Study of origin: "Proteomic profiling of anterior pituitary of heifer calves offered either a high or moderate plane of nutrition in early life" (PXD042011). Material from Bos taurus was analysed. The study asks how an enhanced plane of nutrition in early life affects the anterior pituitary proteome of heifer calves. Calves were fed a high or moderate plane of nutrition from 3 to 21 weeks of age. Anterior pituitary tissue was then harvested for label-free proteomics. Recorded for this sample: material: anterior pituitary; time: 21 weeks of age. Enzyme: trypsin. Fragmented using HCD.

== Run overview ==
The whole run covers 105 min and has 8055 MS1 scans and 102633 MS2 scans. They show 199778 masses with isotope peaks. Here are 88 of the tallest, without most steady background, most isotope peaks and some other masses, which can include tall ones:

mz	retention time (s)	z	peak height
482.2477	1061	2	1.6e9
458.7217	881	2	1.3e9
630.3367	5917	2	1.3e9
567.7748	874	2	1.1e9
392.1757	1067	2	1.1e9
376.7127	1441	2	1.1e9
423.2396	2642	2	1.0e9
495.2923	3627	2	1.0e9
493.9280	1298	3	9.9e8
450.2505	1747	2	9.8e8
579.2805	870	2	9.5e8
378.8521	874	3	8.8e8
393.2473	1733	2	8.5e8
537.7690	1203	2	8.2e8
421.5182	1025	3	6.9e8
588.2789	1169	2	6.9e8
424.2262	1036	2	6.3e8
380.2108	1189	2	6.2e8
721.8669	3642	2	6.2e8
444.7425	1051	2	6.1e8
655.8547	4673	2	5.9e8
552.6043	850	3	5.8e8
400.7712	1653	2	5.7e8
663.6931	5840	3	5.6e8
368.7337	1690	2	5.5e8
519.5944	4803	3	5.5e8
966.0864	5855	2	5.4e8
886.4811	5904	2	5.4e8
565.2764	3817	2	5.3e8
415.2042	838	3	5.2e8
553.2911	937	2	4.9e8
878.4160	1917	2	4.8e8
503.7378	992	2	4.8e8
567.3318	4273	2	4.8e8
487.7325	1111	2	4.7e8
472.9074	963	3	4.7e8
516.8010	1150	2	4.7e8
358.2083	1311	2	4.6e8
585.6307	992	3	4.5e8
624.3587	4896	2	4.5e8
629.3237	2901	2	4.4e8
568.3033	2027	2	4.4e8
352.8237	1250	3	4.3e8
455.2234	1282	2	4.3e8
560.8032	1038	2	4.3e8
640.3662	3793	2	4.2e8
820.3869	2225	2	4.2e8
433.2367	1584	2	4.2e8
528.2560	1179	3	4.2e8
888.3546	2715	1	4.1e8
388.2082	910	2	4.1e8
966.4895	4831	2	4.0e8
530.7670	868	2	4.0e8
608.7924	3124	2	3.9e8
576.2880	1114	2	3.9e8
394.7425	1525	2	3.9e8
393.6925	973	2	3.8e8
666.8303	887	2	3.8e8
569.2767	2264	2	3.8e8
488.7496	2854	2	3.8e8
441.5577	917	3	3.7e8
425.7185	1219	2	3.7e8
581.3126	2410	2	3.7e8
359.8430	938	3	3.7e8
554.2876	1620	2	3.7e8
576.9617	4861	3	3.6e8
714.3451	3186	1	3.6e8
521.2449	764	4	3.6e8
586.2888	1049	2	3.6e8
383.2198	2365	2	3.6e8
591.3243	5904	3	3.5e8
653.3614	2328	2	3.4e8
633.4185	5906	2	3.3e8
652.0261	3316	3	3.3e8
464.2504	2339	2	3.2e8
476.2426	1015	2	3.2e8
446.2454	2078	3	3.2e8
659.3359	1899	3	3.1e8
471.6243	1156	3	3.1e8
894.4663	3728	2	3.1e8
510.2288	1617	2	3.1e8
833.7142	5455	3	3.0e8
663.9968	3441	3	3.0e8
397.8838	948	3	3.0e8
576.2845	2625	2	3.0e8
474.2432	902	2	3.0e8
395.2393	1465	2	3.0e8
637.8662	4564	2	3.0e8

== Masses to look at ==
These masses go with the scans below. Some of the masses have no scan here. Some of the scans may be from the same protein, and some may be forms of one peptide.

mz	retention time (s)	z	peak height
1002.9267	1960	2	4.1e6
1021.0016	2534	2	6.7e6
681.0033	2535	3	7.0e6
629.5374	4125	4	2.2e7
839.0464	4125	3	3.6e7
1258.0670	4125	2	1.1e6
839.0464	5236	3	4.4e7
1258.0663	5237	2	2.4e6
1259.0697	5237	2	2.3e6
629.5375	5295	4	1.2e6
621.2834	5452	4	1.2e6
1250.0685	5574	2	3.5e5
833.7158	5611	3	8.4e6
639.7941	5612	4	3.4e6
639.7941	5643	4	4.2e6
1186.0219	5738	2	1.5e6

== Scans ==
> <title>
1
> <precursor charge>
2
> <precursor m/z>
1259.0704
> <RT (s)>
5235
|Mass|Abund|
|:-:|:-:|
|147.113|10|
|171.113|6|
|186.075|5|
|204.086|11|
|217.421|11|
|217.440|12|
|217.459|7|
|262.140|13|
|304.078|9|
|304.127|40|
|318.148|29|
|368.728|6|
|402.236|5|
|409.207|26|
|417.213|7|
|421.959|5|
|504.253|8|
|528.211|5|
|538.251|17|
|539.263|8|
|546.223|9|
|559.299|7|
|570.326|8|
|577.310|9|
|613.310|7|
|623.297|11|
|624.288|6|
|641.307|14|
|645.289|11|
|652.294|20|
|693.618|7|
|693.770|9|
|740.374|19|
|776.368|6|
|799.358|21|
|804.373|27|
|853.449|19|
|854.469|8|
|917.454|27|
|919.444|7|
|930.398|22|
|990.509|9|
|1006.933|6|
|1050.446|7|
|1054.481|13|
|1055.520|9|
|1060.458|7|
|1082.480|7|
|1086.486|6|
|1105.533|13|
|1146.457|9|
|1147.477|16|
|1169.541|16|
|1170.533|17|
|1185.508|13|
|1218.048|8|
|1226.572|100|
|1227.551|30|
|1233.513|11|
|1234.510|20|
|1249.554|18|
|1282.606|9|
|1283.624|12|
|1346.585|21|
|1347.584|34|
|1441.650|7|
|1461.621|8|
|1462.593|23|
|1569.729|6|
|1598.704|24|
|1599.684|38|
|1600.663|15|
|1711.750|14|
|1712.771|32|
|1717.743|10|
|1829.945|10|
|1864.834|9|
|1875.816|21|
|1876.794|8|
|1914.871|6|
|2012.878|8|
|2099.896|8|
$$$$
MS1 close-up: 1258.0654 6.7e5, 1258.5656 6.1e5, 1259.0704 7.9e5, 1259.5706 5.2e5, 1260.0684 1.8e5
Fragment assignments: y11+ isotope = 1347.584, b3+ = 318.148, b7+ = 804.373, b8+ = 917.454, y3+ = 409.207, y13+ = 1598.704, y7+ = 930.398, y11+ = 1346.585, y6+ = 799.358, y5+ = 652.294, y10+ isotope = 1234.510, b7-CH4SO+ = 740.374, precursor-NH3++ = 1249.554, y4+ = 538.251, b10+ = 1169.541, y14+ = 1711.750, b6+ = 641.307, y2+ = 262.140, b6-H2O+ = 623.297, y10+ = 1233.513, y1+ = 147.113, b6-CH4SO+ = 577.310, y9+ = 1146.457, b9-CH4SO+ = 990.509, b11+ = 1282.606, y12+ = 1461.621, b5+ = 504.253, b4+ = 417.213, a6+ = 613.310, b2+ = 171.113
Leading candidate: AVM(ox)VSHYIHDLSSEMFNEFDK at M+2, very strong, 99%

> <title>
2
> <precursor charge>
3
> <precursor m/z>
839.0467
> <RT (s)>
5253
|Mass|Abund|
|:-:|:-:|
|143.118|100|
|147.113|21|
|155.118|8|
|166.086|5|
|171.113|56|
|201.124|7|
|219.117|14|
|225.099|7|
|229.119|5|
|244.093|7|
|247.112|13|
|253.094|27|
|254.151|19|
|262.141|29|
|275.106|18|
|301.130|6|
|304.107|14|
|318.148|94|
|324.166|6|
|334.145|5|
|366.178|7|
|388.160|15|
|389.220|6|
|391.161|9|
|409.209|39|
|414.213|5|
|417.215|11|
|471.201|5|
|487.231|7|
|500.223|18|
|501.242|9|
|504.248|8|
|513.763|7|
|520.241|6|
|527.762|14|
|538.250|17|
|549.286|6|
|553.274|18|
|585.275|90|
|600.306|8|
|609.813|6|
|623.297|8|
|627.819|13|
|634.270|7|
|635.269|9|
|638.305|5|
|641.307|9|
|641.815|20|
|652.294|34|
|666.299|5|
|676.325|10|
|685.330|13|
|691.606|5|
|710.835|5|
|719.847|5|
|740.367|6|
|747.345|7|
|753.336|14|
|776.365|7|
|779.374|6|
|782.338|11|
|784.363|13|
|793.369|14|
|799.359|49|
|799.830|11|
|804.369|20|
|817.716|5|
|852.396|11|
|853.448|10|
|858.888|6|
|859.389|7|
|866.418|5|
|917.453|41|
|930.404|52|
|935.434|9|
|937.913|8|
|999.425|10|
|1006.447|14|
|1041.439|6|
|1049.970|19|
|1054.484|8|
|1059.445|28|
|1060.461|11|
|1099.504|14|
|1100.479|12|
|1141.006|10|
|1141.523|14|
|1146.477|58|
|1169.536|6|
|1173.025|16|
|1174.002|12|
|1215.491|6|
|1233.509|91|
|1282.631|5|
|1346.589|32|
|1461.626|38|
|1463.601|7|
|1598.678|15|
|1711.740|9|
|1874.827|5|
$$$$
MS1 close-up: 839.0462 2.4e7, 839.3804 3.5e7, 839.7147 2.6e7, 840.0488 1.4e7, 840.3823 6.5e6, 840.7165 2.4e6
Fragment assignments: a2+ = 143.118, b3+ = 318.148, y10+ = 1233.509, b10++ = 585.275, y9+ = 1146.477, b2+ = 171.113, y7+ = 930.404, y6+ = 799.359, b8+ = 917.453, y3+ = 409.209, y12+ = 1461.626, y5+ = 652.294, y11+ = 1346.589, y2+ = 262.141, y8+ = 1059.445, internal-HD = 253.094, y1+ = 147.113, b7+ = 804.369, b11++ = 641.815, y17++ = 1049.970, b3-CH4SO+ = 254.151, y4+ = 538.250, y19++ = 1173.025, internal-SHY = 388.160, y13+ = 1598.678, internal-VM(ox)-CO = 219.117, y18++ = 1099.504, y16++ = 1006.447, b14++ = 793.369, b9++ = 527.762, b14-H2O++ = 784.363, internal-VM(ox) = 247.112, b12++ = 685.330, y6-NH3+ = 782.338, b4+ = 417.215, b12-H2O++ = 676.325, b6+ = 641.307, internal-SHYI = 501.242, y5-NH3+ = 635.269, internal-FNE = 391.161, y15++ = 937.913, b5+ = 504.248, b6-H2O+ = 623.297, internal-LS = 201.124, internal-VSHY = 487.231, internal-NE = 244.093, b15++ isotope = 859.389, internal-IHD = 366.178, internal-SH = 225.099, y10-H2O+ = 1215.491, y8-H2O+ = 1041.439, internal-HY = 301.130, a4+ = 389.220, y4-H2O+ = 520.241, b15++ = 858.888, b10+ = 1169.536, internal-VSH = 324.166, internal-HYI = 414.213, b11+ = 1282.631, internal-M(ox)VSH = 471.201, y15+ = 1874.827, b13-H2O++ = 719.847, internal-M(ox)VS = 334.145, internal-DL = 229.119, precursor-CH4SO+++ = 817.716
Leading candidate: AVM(ox)VSHYIHDLSSEMFNEFDK, very strong, 99%

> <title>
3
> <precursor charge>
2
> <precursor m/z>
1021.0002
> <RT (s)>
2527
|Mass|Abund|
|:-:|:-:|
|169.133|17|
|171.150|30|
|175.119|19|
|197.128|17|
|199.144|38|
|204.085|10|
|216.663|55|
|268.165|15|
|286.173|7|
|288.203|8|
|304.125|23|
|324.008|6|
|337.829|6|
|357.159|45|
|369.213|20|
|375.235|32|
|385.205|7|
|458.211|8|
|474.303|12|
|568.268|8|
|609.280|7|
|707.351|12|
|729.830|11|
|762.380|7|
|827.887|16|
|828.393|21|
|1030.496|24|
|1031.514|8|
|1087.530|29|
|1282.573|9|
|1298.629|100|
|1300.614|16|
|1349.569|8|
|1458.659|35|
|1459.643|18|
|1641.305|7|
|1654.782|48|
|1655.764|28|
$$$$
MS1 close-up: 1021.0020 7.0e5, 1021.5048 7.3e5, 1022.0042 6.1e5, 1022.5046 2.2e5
Fragment assignments: y12+ = 1298.629, y15+ = 1654.782, internal-PVC(cam) = 357.159, b2+ = 199.144, y13+ = 1458.659, y3+ = 375.235, a2+ = 171.150, y10+ = 1087.530, y9+ = 1030.496, y15++ isotope = 828.393, b4-H2O+ = 369.213, y1+ = 175.119, internal-PV-CO = 169.133, internal-PV = 197.128, y15++ = 827.887, b3-H2O+ = 268.165, y4+ = 474.303, y13++ = 729.830, y2+ = 288.203, y6+ = 762.380, b3+ = 286.173, internal-VSTP = 385.205
Leading candidate: VVSTPVC(cam)PNGPGNC(cam)QVSLR, very strong, 99%

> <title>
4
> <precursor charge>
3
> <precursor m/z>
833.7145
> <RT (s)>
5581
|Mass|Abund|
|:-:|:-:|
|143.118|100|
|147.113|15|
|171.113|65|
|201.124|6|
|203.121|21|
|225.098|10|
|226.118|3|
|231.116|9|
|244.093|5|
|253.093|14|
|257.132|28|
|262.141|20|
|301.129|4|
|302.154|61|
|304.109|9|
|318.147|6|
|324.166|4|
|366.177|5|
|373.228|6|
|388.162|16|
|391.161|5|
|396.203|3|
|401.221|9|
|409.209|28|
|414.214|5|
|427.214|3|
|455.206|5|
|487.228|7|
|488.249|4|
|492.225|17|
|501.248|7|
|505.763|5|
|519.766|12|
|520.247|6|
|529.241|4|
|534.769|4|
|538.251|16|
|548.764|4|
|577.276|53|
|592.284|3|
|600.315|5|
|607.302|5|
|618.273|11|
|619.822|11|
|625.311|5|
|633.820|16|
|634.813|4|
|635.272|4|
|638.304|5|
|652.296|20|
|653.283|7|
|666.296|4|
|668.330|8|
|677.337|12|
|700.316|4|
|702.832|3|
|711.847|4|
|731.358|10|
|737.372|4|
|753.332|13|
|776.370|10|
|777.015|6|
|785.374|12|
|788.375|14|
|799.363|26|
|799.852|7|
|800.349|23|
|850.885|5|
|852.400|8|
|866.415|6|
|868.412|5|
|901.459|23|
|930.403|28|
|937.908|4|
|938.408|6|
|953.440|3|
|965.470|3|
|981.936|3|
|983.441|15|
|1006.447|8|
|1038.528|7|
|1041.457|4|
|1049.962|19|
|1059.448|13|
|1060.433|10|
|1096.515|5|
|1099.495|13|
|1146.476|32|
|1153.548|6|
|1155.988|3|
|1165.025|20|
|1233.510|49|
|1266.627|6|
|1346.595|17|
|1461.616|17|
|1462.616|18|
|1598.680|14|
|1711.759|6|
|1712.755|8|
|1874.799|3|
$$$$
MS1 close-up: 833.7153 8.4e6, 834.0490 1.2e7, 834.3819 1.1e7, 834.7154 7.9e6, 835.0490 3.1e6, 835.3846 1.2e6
Compared with scan 2, the neutral mass is about 16.00 Da lighter. The peaks in common include scan 2's y10+, y11+, y12+, y13+, y15++, y16++, y17++ and y18++. Shifted by that mass: that scan's b3+ to 302.154, b4+ to 401.221, b5+ to 488.249, b6+ to 625.311, b7+ to 788.375.
Fragment assignments: a2+ = 143.118, b2+ = 171.113, b3+ = 302.154, b10++ = 577.276, y10+ = 1233.510, y9+ = 1146.476, y3+ = 409.209, y7+ = 930.403, y6+ = 799.363, b8+ = 901.459, internal-VM-CO = 203.121, y2+ = 262.141, y5+ = 652.296, y19++ = 1165.025, y17++ = 1049.962, y12+ isotope = 1462.616, y12+ = 1461.616, y11+ = 1346.595, internal-SHY = 388.162, y4+ = 538.251, b11++ = 633.820, y1+ = 147.113, b7+ = 788.375, internal-HD = 253.093, y13+ = 1598.680, y18++ = 1099.495, y8+ = 1059.448, b14++ = 785.374, b12++ = 677.337, b9++ = 519.766, internal-SH = 225.098, b14-H2O++ = 776.370, internal-VM = 231.116, b4+ = 401.221, y16++ = 1006.447, b12-H2O++ = 668.330, y14+ isotope = 1712.755, internal-SHYI = 501.248, internal-VSHY = 487.228, y13++ = 799.852, b9+ = 1038.528, y15++ isotope = 938.408, a4+ = 373.228, b10+ = 1153.548, internal-LS = 201.124, b11+ = 1266.627, y14+ = 1711.759, internal-MVS = 318.147, y19+++ = 777.015, y4-H2O+ = 520.247, internal-HYI = 414.214, internal-IHD = 366.177, b6-H2O+ = 607.302, internal-MVSH = 455.206, b6+ = 625.311, b15++ = 850.885, internal-NE = 244.093, internal-FNE = 391.161, internal-HY = 301.129, y15++ = 937.908, b13-H2O++ = 711.847, b5+ = 488.249, y17-NH3++ = 1041.457, y5-NH3+ = 635.272, internal-YIHD = 529.241, internal-VSH = 324.166
Leading candidate: AVMVSHYIHDLSSEMFNEFDK, very strong, 99%

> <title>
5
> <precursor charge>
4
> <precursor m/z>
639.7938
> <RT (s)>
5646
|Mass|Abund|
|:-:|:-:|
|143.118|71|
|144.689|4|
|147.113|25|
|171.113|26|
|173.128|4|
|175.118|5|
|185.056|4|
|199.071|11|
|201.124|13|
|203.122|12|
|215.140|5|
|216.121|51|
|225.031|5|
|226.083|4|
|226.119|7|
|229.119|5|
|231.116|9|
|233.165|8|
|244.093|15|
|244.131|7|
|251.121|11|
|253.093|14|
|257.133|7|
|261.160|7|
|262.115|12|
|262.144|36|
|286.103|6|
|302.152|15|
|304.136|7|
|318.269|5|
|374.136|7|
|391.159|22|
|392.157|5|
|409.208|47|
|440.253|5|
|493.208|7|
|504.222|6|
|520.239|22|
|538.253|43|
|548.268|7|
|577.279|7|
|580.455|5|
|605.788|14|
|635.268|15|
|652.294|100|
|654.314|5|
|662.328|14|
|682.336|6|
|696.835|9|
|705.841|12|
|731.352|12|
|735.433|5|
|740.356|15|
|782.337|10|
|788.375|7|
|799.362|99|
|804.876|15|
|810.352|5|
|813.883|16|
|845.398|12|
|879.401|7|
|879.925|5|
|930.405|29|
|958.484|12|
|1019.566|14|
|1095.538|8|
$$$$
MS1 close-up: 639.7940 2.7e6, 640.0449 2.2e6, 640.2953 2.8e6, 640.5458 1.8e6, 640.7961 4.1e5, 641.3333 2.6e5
Against scan 4, the neutral mass is about 57.02 Da heavier. The peaks in common include scan 4's b3+, y1+, y2+, y3+, y4+, y5+, y6+ and y7+. Shifted by that mass, divided by the ion's charge: that scan's b6+ to 682.336, b7+ to 845.398, b8+ to 958.484, b9+ to 1095.538, b9++ to 548.268.
Fragment assignments: y5+ = 652.294, y6+ = 799.362, a2+ = 143.118, y3+ = 409.208, y4+ = 538.253, y2+ = 262.144, y7+ = 930.405, b2+ = 171.113, y1+ = 147.113, internal-FNE = 391.159, y4-H2O+ = 520.239, b14++ = 813.883, y5-NH3+ = 635.268, b13-H2O++ = 740.356, b3+ = 302.152, b14-H2O++ = 804.876, internal-NE = 244.093, b11++ = 662.328, internal-HD = 253.093, b10++ = 605.788, internal-LS = 201.124, b12++ = 705.841, b8+ = 958.484, internal-VM-CO = 203.122, b7+ = 845.398, y6-NH3+ = 782.337, internal-VM = 231.116, b12-H2O++ = 696.835, b9+ = 1095.538, y2-H2O+ = 244.131, b9++ = 548.268, b15++ = 879.401, b6+ = 682.336, internal-DL = 229.119, internal-NE-H2O = 226.083, internal-LS-CO = 173.128
Leading candidate: AVMVSH(cam)YIHDLSSEMFNEFDK, moderate, 70%

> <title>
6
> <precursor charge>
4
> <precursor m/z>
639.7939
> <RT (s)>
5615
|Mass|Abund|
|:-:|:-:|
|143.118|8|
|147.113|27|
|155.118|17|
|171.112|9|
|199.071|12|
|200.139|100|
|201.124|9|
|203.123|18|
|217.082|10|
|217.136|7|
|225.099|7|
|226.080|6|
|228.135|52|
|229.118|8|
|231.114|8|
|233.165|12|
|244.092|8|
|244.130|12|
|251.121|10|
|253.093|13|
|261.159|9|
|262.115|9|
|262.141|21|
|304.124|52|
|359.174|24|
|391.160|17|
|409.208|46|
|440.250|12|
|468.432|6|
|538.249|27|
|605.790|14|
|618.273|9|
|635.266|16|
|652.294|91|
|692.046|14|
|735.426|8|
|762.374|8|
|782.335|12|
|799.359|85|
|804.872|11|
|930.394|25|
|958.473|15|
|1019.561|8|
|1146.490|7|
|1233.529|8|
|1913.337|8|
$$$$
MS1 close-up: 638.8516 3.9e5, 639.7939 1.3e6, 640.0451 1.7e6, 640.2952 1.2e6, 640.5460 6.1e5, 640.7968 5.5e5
Against scan 4, the neutral mass is about 57.02 Da heavier. Shared peaks include that scan's y2+, y3+, y4+, y5+, y6+, y7+, y9+ and y10+. Shifted by that mass, divided by the ion's charge: scan 4's b2+ to 228.135, b3+ to 359.174, b8+ to 958.473, b10++ to 605.790.
Fragment assignments: a2+ = 200.139, y5+ = 652.294, y6+ = 799.359, b2+ = 228.135, y3+ = 409.208, y4+ = 538.249, y1+ = 147.113, y7+ = 930.394, b3+ = 359.174, y2+ = 262.141, internal-VM-CO = 203.123, internal-FNE = 391.160, y5-NH3+ = 635.266, b8+ = 958.473, b10++ = 605.790, internal-HD = 253.093, y6-NH3+ = 782.335, y2-H2O+ = 244.130, internal-SE-H2O = 199.071, b14-H2O++ = 804.872, internal-SE = 217.082, internal-LS = 201.124, internal-VM = 231.114, y10+ = 1233.529, internal-NE = 244.092, internal-DL = 229.118, y9+ = 1146.490, internal-SH = 225.099
Leading candidate: (cam)-AVMVSHYIHDLSSEMFNEFDK, moderate, 75%

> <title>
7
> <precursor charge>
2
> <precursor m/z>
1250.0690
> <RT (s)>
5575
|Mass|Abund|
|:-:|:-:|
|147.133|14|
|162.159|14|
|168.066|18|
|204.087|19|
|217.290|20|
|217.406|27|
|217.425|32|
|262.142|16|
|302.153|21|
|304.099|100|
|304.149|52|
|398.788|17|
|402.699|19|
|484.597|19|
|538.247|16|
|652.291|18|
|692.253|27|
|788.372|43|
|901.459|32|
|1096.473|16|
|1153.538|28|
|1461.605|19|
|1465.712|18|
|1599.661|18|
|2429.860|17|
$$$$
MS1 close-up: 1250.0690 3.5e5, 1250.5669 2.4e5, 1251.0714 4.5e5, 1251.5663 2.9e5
The same neutral mass as scan 4, in a different charge state and at about the same time. Shared peaks include that scan's b3+, b7+, b8+, b10+, y2+, y4+, y5+ and y12+.
Fragment assignments: b7+ = 788.372, b8+ = 901.459, b10+ = 1153.538, b3+ = 302.153, y12+ = 1461.605, y5+ = 652.291, y4+ = 538.247, y2+ = 262.142
Leading candidate: AVMVSHYIHDLSSEMFNEFDK, strong, 90%

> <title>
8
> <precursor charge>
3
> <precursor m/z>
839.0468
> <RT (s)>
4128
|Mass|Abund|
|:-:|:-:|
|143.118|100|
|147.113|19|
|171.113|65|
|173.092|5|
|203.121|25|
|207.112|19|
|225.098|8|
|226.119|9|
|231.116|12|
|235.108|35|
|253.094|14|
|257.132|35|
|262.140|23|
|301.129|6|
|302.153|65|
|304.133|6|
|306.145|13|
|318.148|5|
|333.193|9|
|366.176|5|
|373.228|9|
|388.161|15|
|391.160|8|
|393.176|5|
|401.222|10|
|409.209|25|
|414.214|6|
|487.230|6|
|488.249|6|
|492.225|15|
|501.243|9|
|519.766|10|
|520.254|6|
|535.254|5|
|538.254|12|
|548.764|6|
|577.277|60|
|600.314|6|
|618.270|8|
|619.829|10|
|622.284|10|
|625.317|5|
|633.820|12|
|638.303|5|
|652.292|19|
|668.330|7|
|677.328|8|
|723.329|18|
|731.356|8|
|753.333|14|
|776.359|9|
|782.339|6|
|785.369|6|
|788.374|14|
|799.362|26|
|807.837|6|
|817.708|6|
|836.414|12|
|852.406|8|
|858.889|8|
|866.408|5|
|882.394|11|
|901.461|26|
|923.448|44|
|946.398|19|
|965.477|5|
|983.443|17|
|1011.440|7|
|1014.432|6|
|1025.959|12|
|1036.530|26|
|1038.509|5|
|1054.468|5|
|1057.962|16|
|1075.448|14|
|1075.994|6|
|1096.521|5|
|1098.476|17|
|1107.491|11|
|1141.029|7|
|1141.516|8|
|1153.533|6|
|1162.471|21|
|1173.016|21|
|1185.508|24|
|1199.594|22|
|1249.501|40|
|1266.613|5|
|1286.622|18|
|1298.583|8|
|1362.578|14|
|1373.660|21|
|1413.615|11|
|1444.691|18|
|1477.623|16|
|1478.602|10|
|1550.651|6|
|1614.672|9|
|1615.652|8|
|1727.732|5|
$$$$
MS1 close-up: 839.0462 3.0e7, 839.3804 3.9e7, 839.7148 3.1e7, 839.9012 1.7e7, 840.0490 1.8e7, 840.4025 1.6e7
The same precursor as scan 2, but 19 min earlier. A modification may sit on another residue here, which would move the fragments between the two sites. The peaks in common include that scan's b15++, y1+, y2+, y3+, y4+, y5+, y6+ and y19++.
Fragment assignments: a2+ = 143.118, b3+ = 302.153, b2+ = 171.113, b10++ = 577.277, y10+ = 1249.501, b8+ = 901.461, y6+ = 799.362, internal-VM-CO = 203.121, y3+ = 409.209, y10-CH4SO+ = 1185.508, y2+ = 262.140, y9+ = 1162.471, y19++ = 1173.016, y5+ = 652.292, y7+ = 946.398, y1+ = 147.113, y18-H2O++ = 1098.476, y17++ = 1057.962, y12+ = 1477.623, internal-SHY = 388.161, b7+ = 788.374, y8+ = 1075.448, y11+ = 1362.578, internal-HD = 253.094, b11++ = 633.820, internal-VM = 231.116, y4+ = 538.254, y17-CH4SO++ = 1025.959, y12-CH4SO+ = 1413.615, y7-CH4SO+ = 882.394, y18++ = 1107.491, b4+ = 401.222, b9++ = 519.766, y13+ = 1614.672, a4+ = 373.228, internal-SHYI = 501.243, b14-H2O++ = 776.359, internal-SH = 225.098, b12++ = 677.328, b15++ = 858.889, y11-CH4SO+ = 1298.583, internal-FNE = 391.160, b12-H2O++ = 668.330, y8-CH4SO+ = 1011.440, y13++ = 807.837, internal-HY = 301.129, y6-NH3+ = 782.339, b10+ = 1153.533, b14++ = 785.369, y16++ = 1014.432, b5+ = 488.249, internal-VSHY = 487.230, internal-HYI = 414.214, internal-MVS = 318.148, b6+ = 625.317, b9+ = 1038.509, internal-IHD = 366.176, b11+ = 1266.613
Leading candidate: AVMVSHYIHDLSSEM(ox)FNEFDK, very strong, 99%
Another precursor seems to contribute: YAASSYLSLTSSDWK, charge 2, m/z 839.90; its peaks: b2+ = 235.108, b3+ = 306.145, y2+ = 333.193, b4+ = 393.176, y4+ = 535.254, y5+ = 622.284, y6+ = 723.329, y7+ = 836.414, y8+ = 923.448, y9+ = 1036.530, y10+ = 1199.594, y11+ = 1286.622, y12+ = 1373.660, y13+ = 1444.691

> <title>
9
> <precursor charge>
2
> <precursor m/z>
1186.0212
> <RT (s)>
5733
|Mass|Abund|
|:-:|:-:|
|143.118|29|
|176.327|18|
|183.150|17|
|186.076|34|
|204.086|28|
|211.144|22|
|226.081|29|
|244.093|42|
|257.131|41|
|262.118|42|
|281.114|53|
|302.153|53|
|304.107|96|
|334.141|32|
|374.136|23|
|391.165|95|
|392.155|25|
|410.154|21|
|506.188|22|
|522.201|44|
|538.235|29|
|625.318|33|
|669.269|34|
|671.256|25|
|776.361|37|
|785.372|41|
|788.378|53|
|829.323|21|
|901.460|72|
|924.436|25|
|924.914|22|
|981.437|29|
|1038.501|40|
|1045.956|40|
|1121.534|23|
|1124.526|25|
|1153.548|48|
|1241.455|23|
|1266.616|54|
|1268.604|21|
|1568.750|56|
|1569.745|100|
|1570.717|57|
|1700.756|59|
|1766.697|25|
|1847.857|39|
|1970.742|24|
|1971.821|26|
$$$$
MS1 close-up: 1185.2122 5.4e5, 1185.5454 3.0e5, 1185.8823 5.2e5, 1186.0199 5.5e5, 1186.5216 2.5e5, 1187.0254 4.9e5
Relative to scan 4, this peptide measures about 128.09 Da lighter. Shared peaks include scan 4's b3+, b6+, b7+, b8+, b10+, b11+ and b14++. Moved by the same mass: scan 4's y3+ to 281.114 (y2+ here), y4+ to 410.154 (y3+ here), y6+ to 671.256 (y5+ here).
Fragment assignments: b14+ = 1569.745, b8+ = 901.460, b15+ = 1700.756, b11+ = 1266.616, b7+ = 788.378, b3+ = 302.153, y2+ = 281.114, b10+ = 1153.548, internal-EMFN = 522.201, internal-FN = 262.118, internal-NE = 244.093, b14++ = 785.372, b18++ = 1045.956, b9+ = 1038.501, b16+ = 1847.857, b14-H2O++ = 776.361, b6+ = 625.318, internal-NE-H2O = 226.081, b17++ = 981.437, a2+ = 143.118, y5+ = 671.256, b16++ = 924.436, y4-H2O+ = 506.188, y3+ = 410.154
Leading candidate: AVMVSHYIHDLSSEMFNEFD, very strong, 99%

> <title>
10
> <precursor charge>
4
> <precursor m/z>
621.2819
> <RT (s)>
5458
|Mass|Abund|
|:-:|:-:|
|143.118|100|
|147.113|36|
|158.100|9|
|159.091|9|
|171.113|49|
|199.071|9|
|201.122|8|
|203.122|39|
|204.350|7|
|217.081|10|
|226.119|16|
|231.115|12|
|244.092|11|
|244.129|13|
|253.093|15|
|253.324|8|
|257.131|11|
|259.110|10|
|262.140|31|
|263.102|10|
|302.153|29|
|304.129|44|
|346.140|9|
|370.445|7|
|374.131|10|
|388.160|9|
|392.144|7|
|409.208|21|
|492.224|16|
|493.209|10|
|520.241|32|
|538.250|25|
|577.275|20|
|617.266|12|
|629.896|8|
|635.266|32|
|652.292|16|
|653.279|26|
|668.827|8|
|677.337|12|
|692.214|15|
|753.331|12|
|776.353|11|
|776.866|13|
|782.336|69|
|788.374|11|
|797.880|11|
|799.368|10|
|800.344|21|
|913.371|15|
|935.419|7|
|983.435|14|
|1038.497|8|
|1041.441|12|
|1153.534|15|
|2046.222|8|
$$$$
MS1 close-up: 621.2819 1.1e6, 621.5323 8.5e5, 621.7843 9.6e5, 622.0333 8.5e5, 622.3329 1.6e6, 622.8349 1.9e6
Fragment assignments: none
Leading candidate: no peptide assigned

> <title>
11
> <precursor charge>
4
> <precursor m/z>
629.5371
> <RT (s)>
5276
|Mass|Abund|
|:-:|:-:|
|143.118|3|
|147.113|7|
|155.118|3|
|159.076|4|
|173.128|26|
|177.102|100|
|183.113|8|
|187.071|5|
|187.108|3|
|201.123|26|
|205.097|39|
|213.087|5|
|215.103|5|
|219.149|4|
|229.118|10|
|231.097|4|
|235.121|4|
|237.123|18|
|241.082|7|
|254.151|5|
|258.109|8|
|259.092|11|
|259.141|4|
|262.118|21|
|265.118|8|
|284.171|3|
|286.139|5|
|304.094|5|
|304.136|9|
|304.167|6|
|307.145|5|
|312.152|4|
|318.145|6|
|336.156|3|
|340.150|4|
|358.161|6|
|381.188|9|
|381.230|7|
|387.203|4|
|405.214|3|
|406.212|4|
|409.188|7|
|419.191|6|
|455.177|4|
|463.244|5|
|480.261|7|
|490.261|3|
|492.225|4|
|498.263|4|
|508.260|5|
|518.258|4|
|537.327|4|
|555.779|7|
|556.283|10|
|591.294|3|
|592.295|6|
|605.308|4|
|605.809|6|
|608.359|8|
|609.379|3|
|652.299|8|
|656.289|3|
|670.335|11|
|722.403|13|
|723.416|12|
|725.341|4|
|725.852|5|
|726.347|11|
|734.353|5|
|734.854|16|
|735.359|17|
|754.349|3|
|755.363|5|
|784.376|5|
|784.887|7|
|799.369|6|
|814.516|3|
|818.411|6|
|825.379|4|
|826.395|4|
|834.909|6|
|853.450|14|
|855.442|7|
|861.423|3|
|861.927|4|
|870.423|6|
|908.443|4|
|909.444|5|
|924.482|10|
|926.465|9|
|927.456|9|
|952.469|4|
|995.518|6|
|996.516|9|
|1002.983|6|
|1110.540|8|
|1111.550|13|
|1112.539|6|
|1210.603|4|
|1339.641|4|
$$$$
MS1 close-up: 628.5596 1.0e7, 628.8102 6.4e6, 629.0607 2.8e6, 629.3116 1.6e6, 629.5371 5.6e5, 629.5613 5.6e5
Fragment assignments: y5+ = 652.299, y1+ = 147.113, b3+ = 318.145, y6+ = 799.369, b3-CH4SO+ = 254.151, b14-H2O++ = 784.376, b6-H2O++ = 312.152, a2+ = 143.118
Leading candidate: AVM(ox)VSHYIHDLSSEMFNEFDK, weak, 50%; or AVMVSHYIHDLSSEM(ox)FNEFDK, very weak, 10%
Another precursor seems to contribute: GFGFVTYATVEEVDAAMNARPHK, charge 4, m/z 628.31; its peaks: b2+ = 205.097, b3+ = 262.118, y2+ = 284.171, b4+ = 409.188, y4+ = 537.327, y5+ = 608.359, y6+ = 722.403, y7+ = 853.450, y8+ = 924.482, y9+ = 995.518, y10+ = 1110.540

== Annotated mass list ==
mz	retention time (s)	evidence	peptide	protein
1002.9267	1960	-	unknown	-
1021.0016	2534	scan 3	VVSTPVC(cam)PNGPGNC(cam)QVSLR	PRL
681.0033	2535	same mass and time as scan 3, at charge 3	VVSTPVC(cam)PNGPGNC(cam)QVSLR	PRL
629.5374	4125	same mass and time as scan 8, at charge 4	AVMVSHYIHDLSSEM(ox)FNEFDK	PRL
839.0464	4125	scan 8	AVMVSHYIHDLSSEM(ox)FNEFDK	PRL
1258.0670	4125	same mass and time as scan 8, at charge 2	AVMVSHYIHDLSSEM(ox)FNEFDK	PRL
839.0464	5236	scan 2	AVM(ox)VSHYIHDLSSEMFNEFDK	PRL
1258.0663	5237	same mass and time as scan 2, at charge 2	AVM(ox)VSHYIHDLSSEMFNEFDK	PRL
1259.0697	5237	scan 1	AVM(ox)VSHYIHDLSSEMFNEFDK at M+2	PRL
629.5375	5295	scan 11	AVM(ox)VSHYIHDLSSEMFNEFDK (only a guess)	PRL, if the peptide is right
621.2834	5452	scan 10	unknown	-
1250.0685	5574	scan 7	AVMVSHYIHDLSSEMFNEFDK	PRL
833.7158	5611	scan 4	AVMVSHYIHDLSSEMFNEFDK	PRL
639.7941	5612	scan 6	(cam)-AVMVSHYIHDLSSEMFNEFDK (uncertain)	PRL, if the peptide is right
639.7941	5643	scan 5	AVMVSH(cam)YIHDLSSEMFNEFDK (uncertain)	PRL, if the peptide is right
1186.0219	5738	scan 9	AVMVSHYIHDLSSEMFNEFD	PRL

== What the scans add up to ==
- Scans 1, 2, 3, 4, 7, 8 and 9: 3 peptides of Prolactin (PRL, P01239). These scans cover residues 28-46 and 52-72 of its 229 residues. Scans 5, 6 and 11 may belong here too.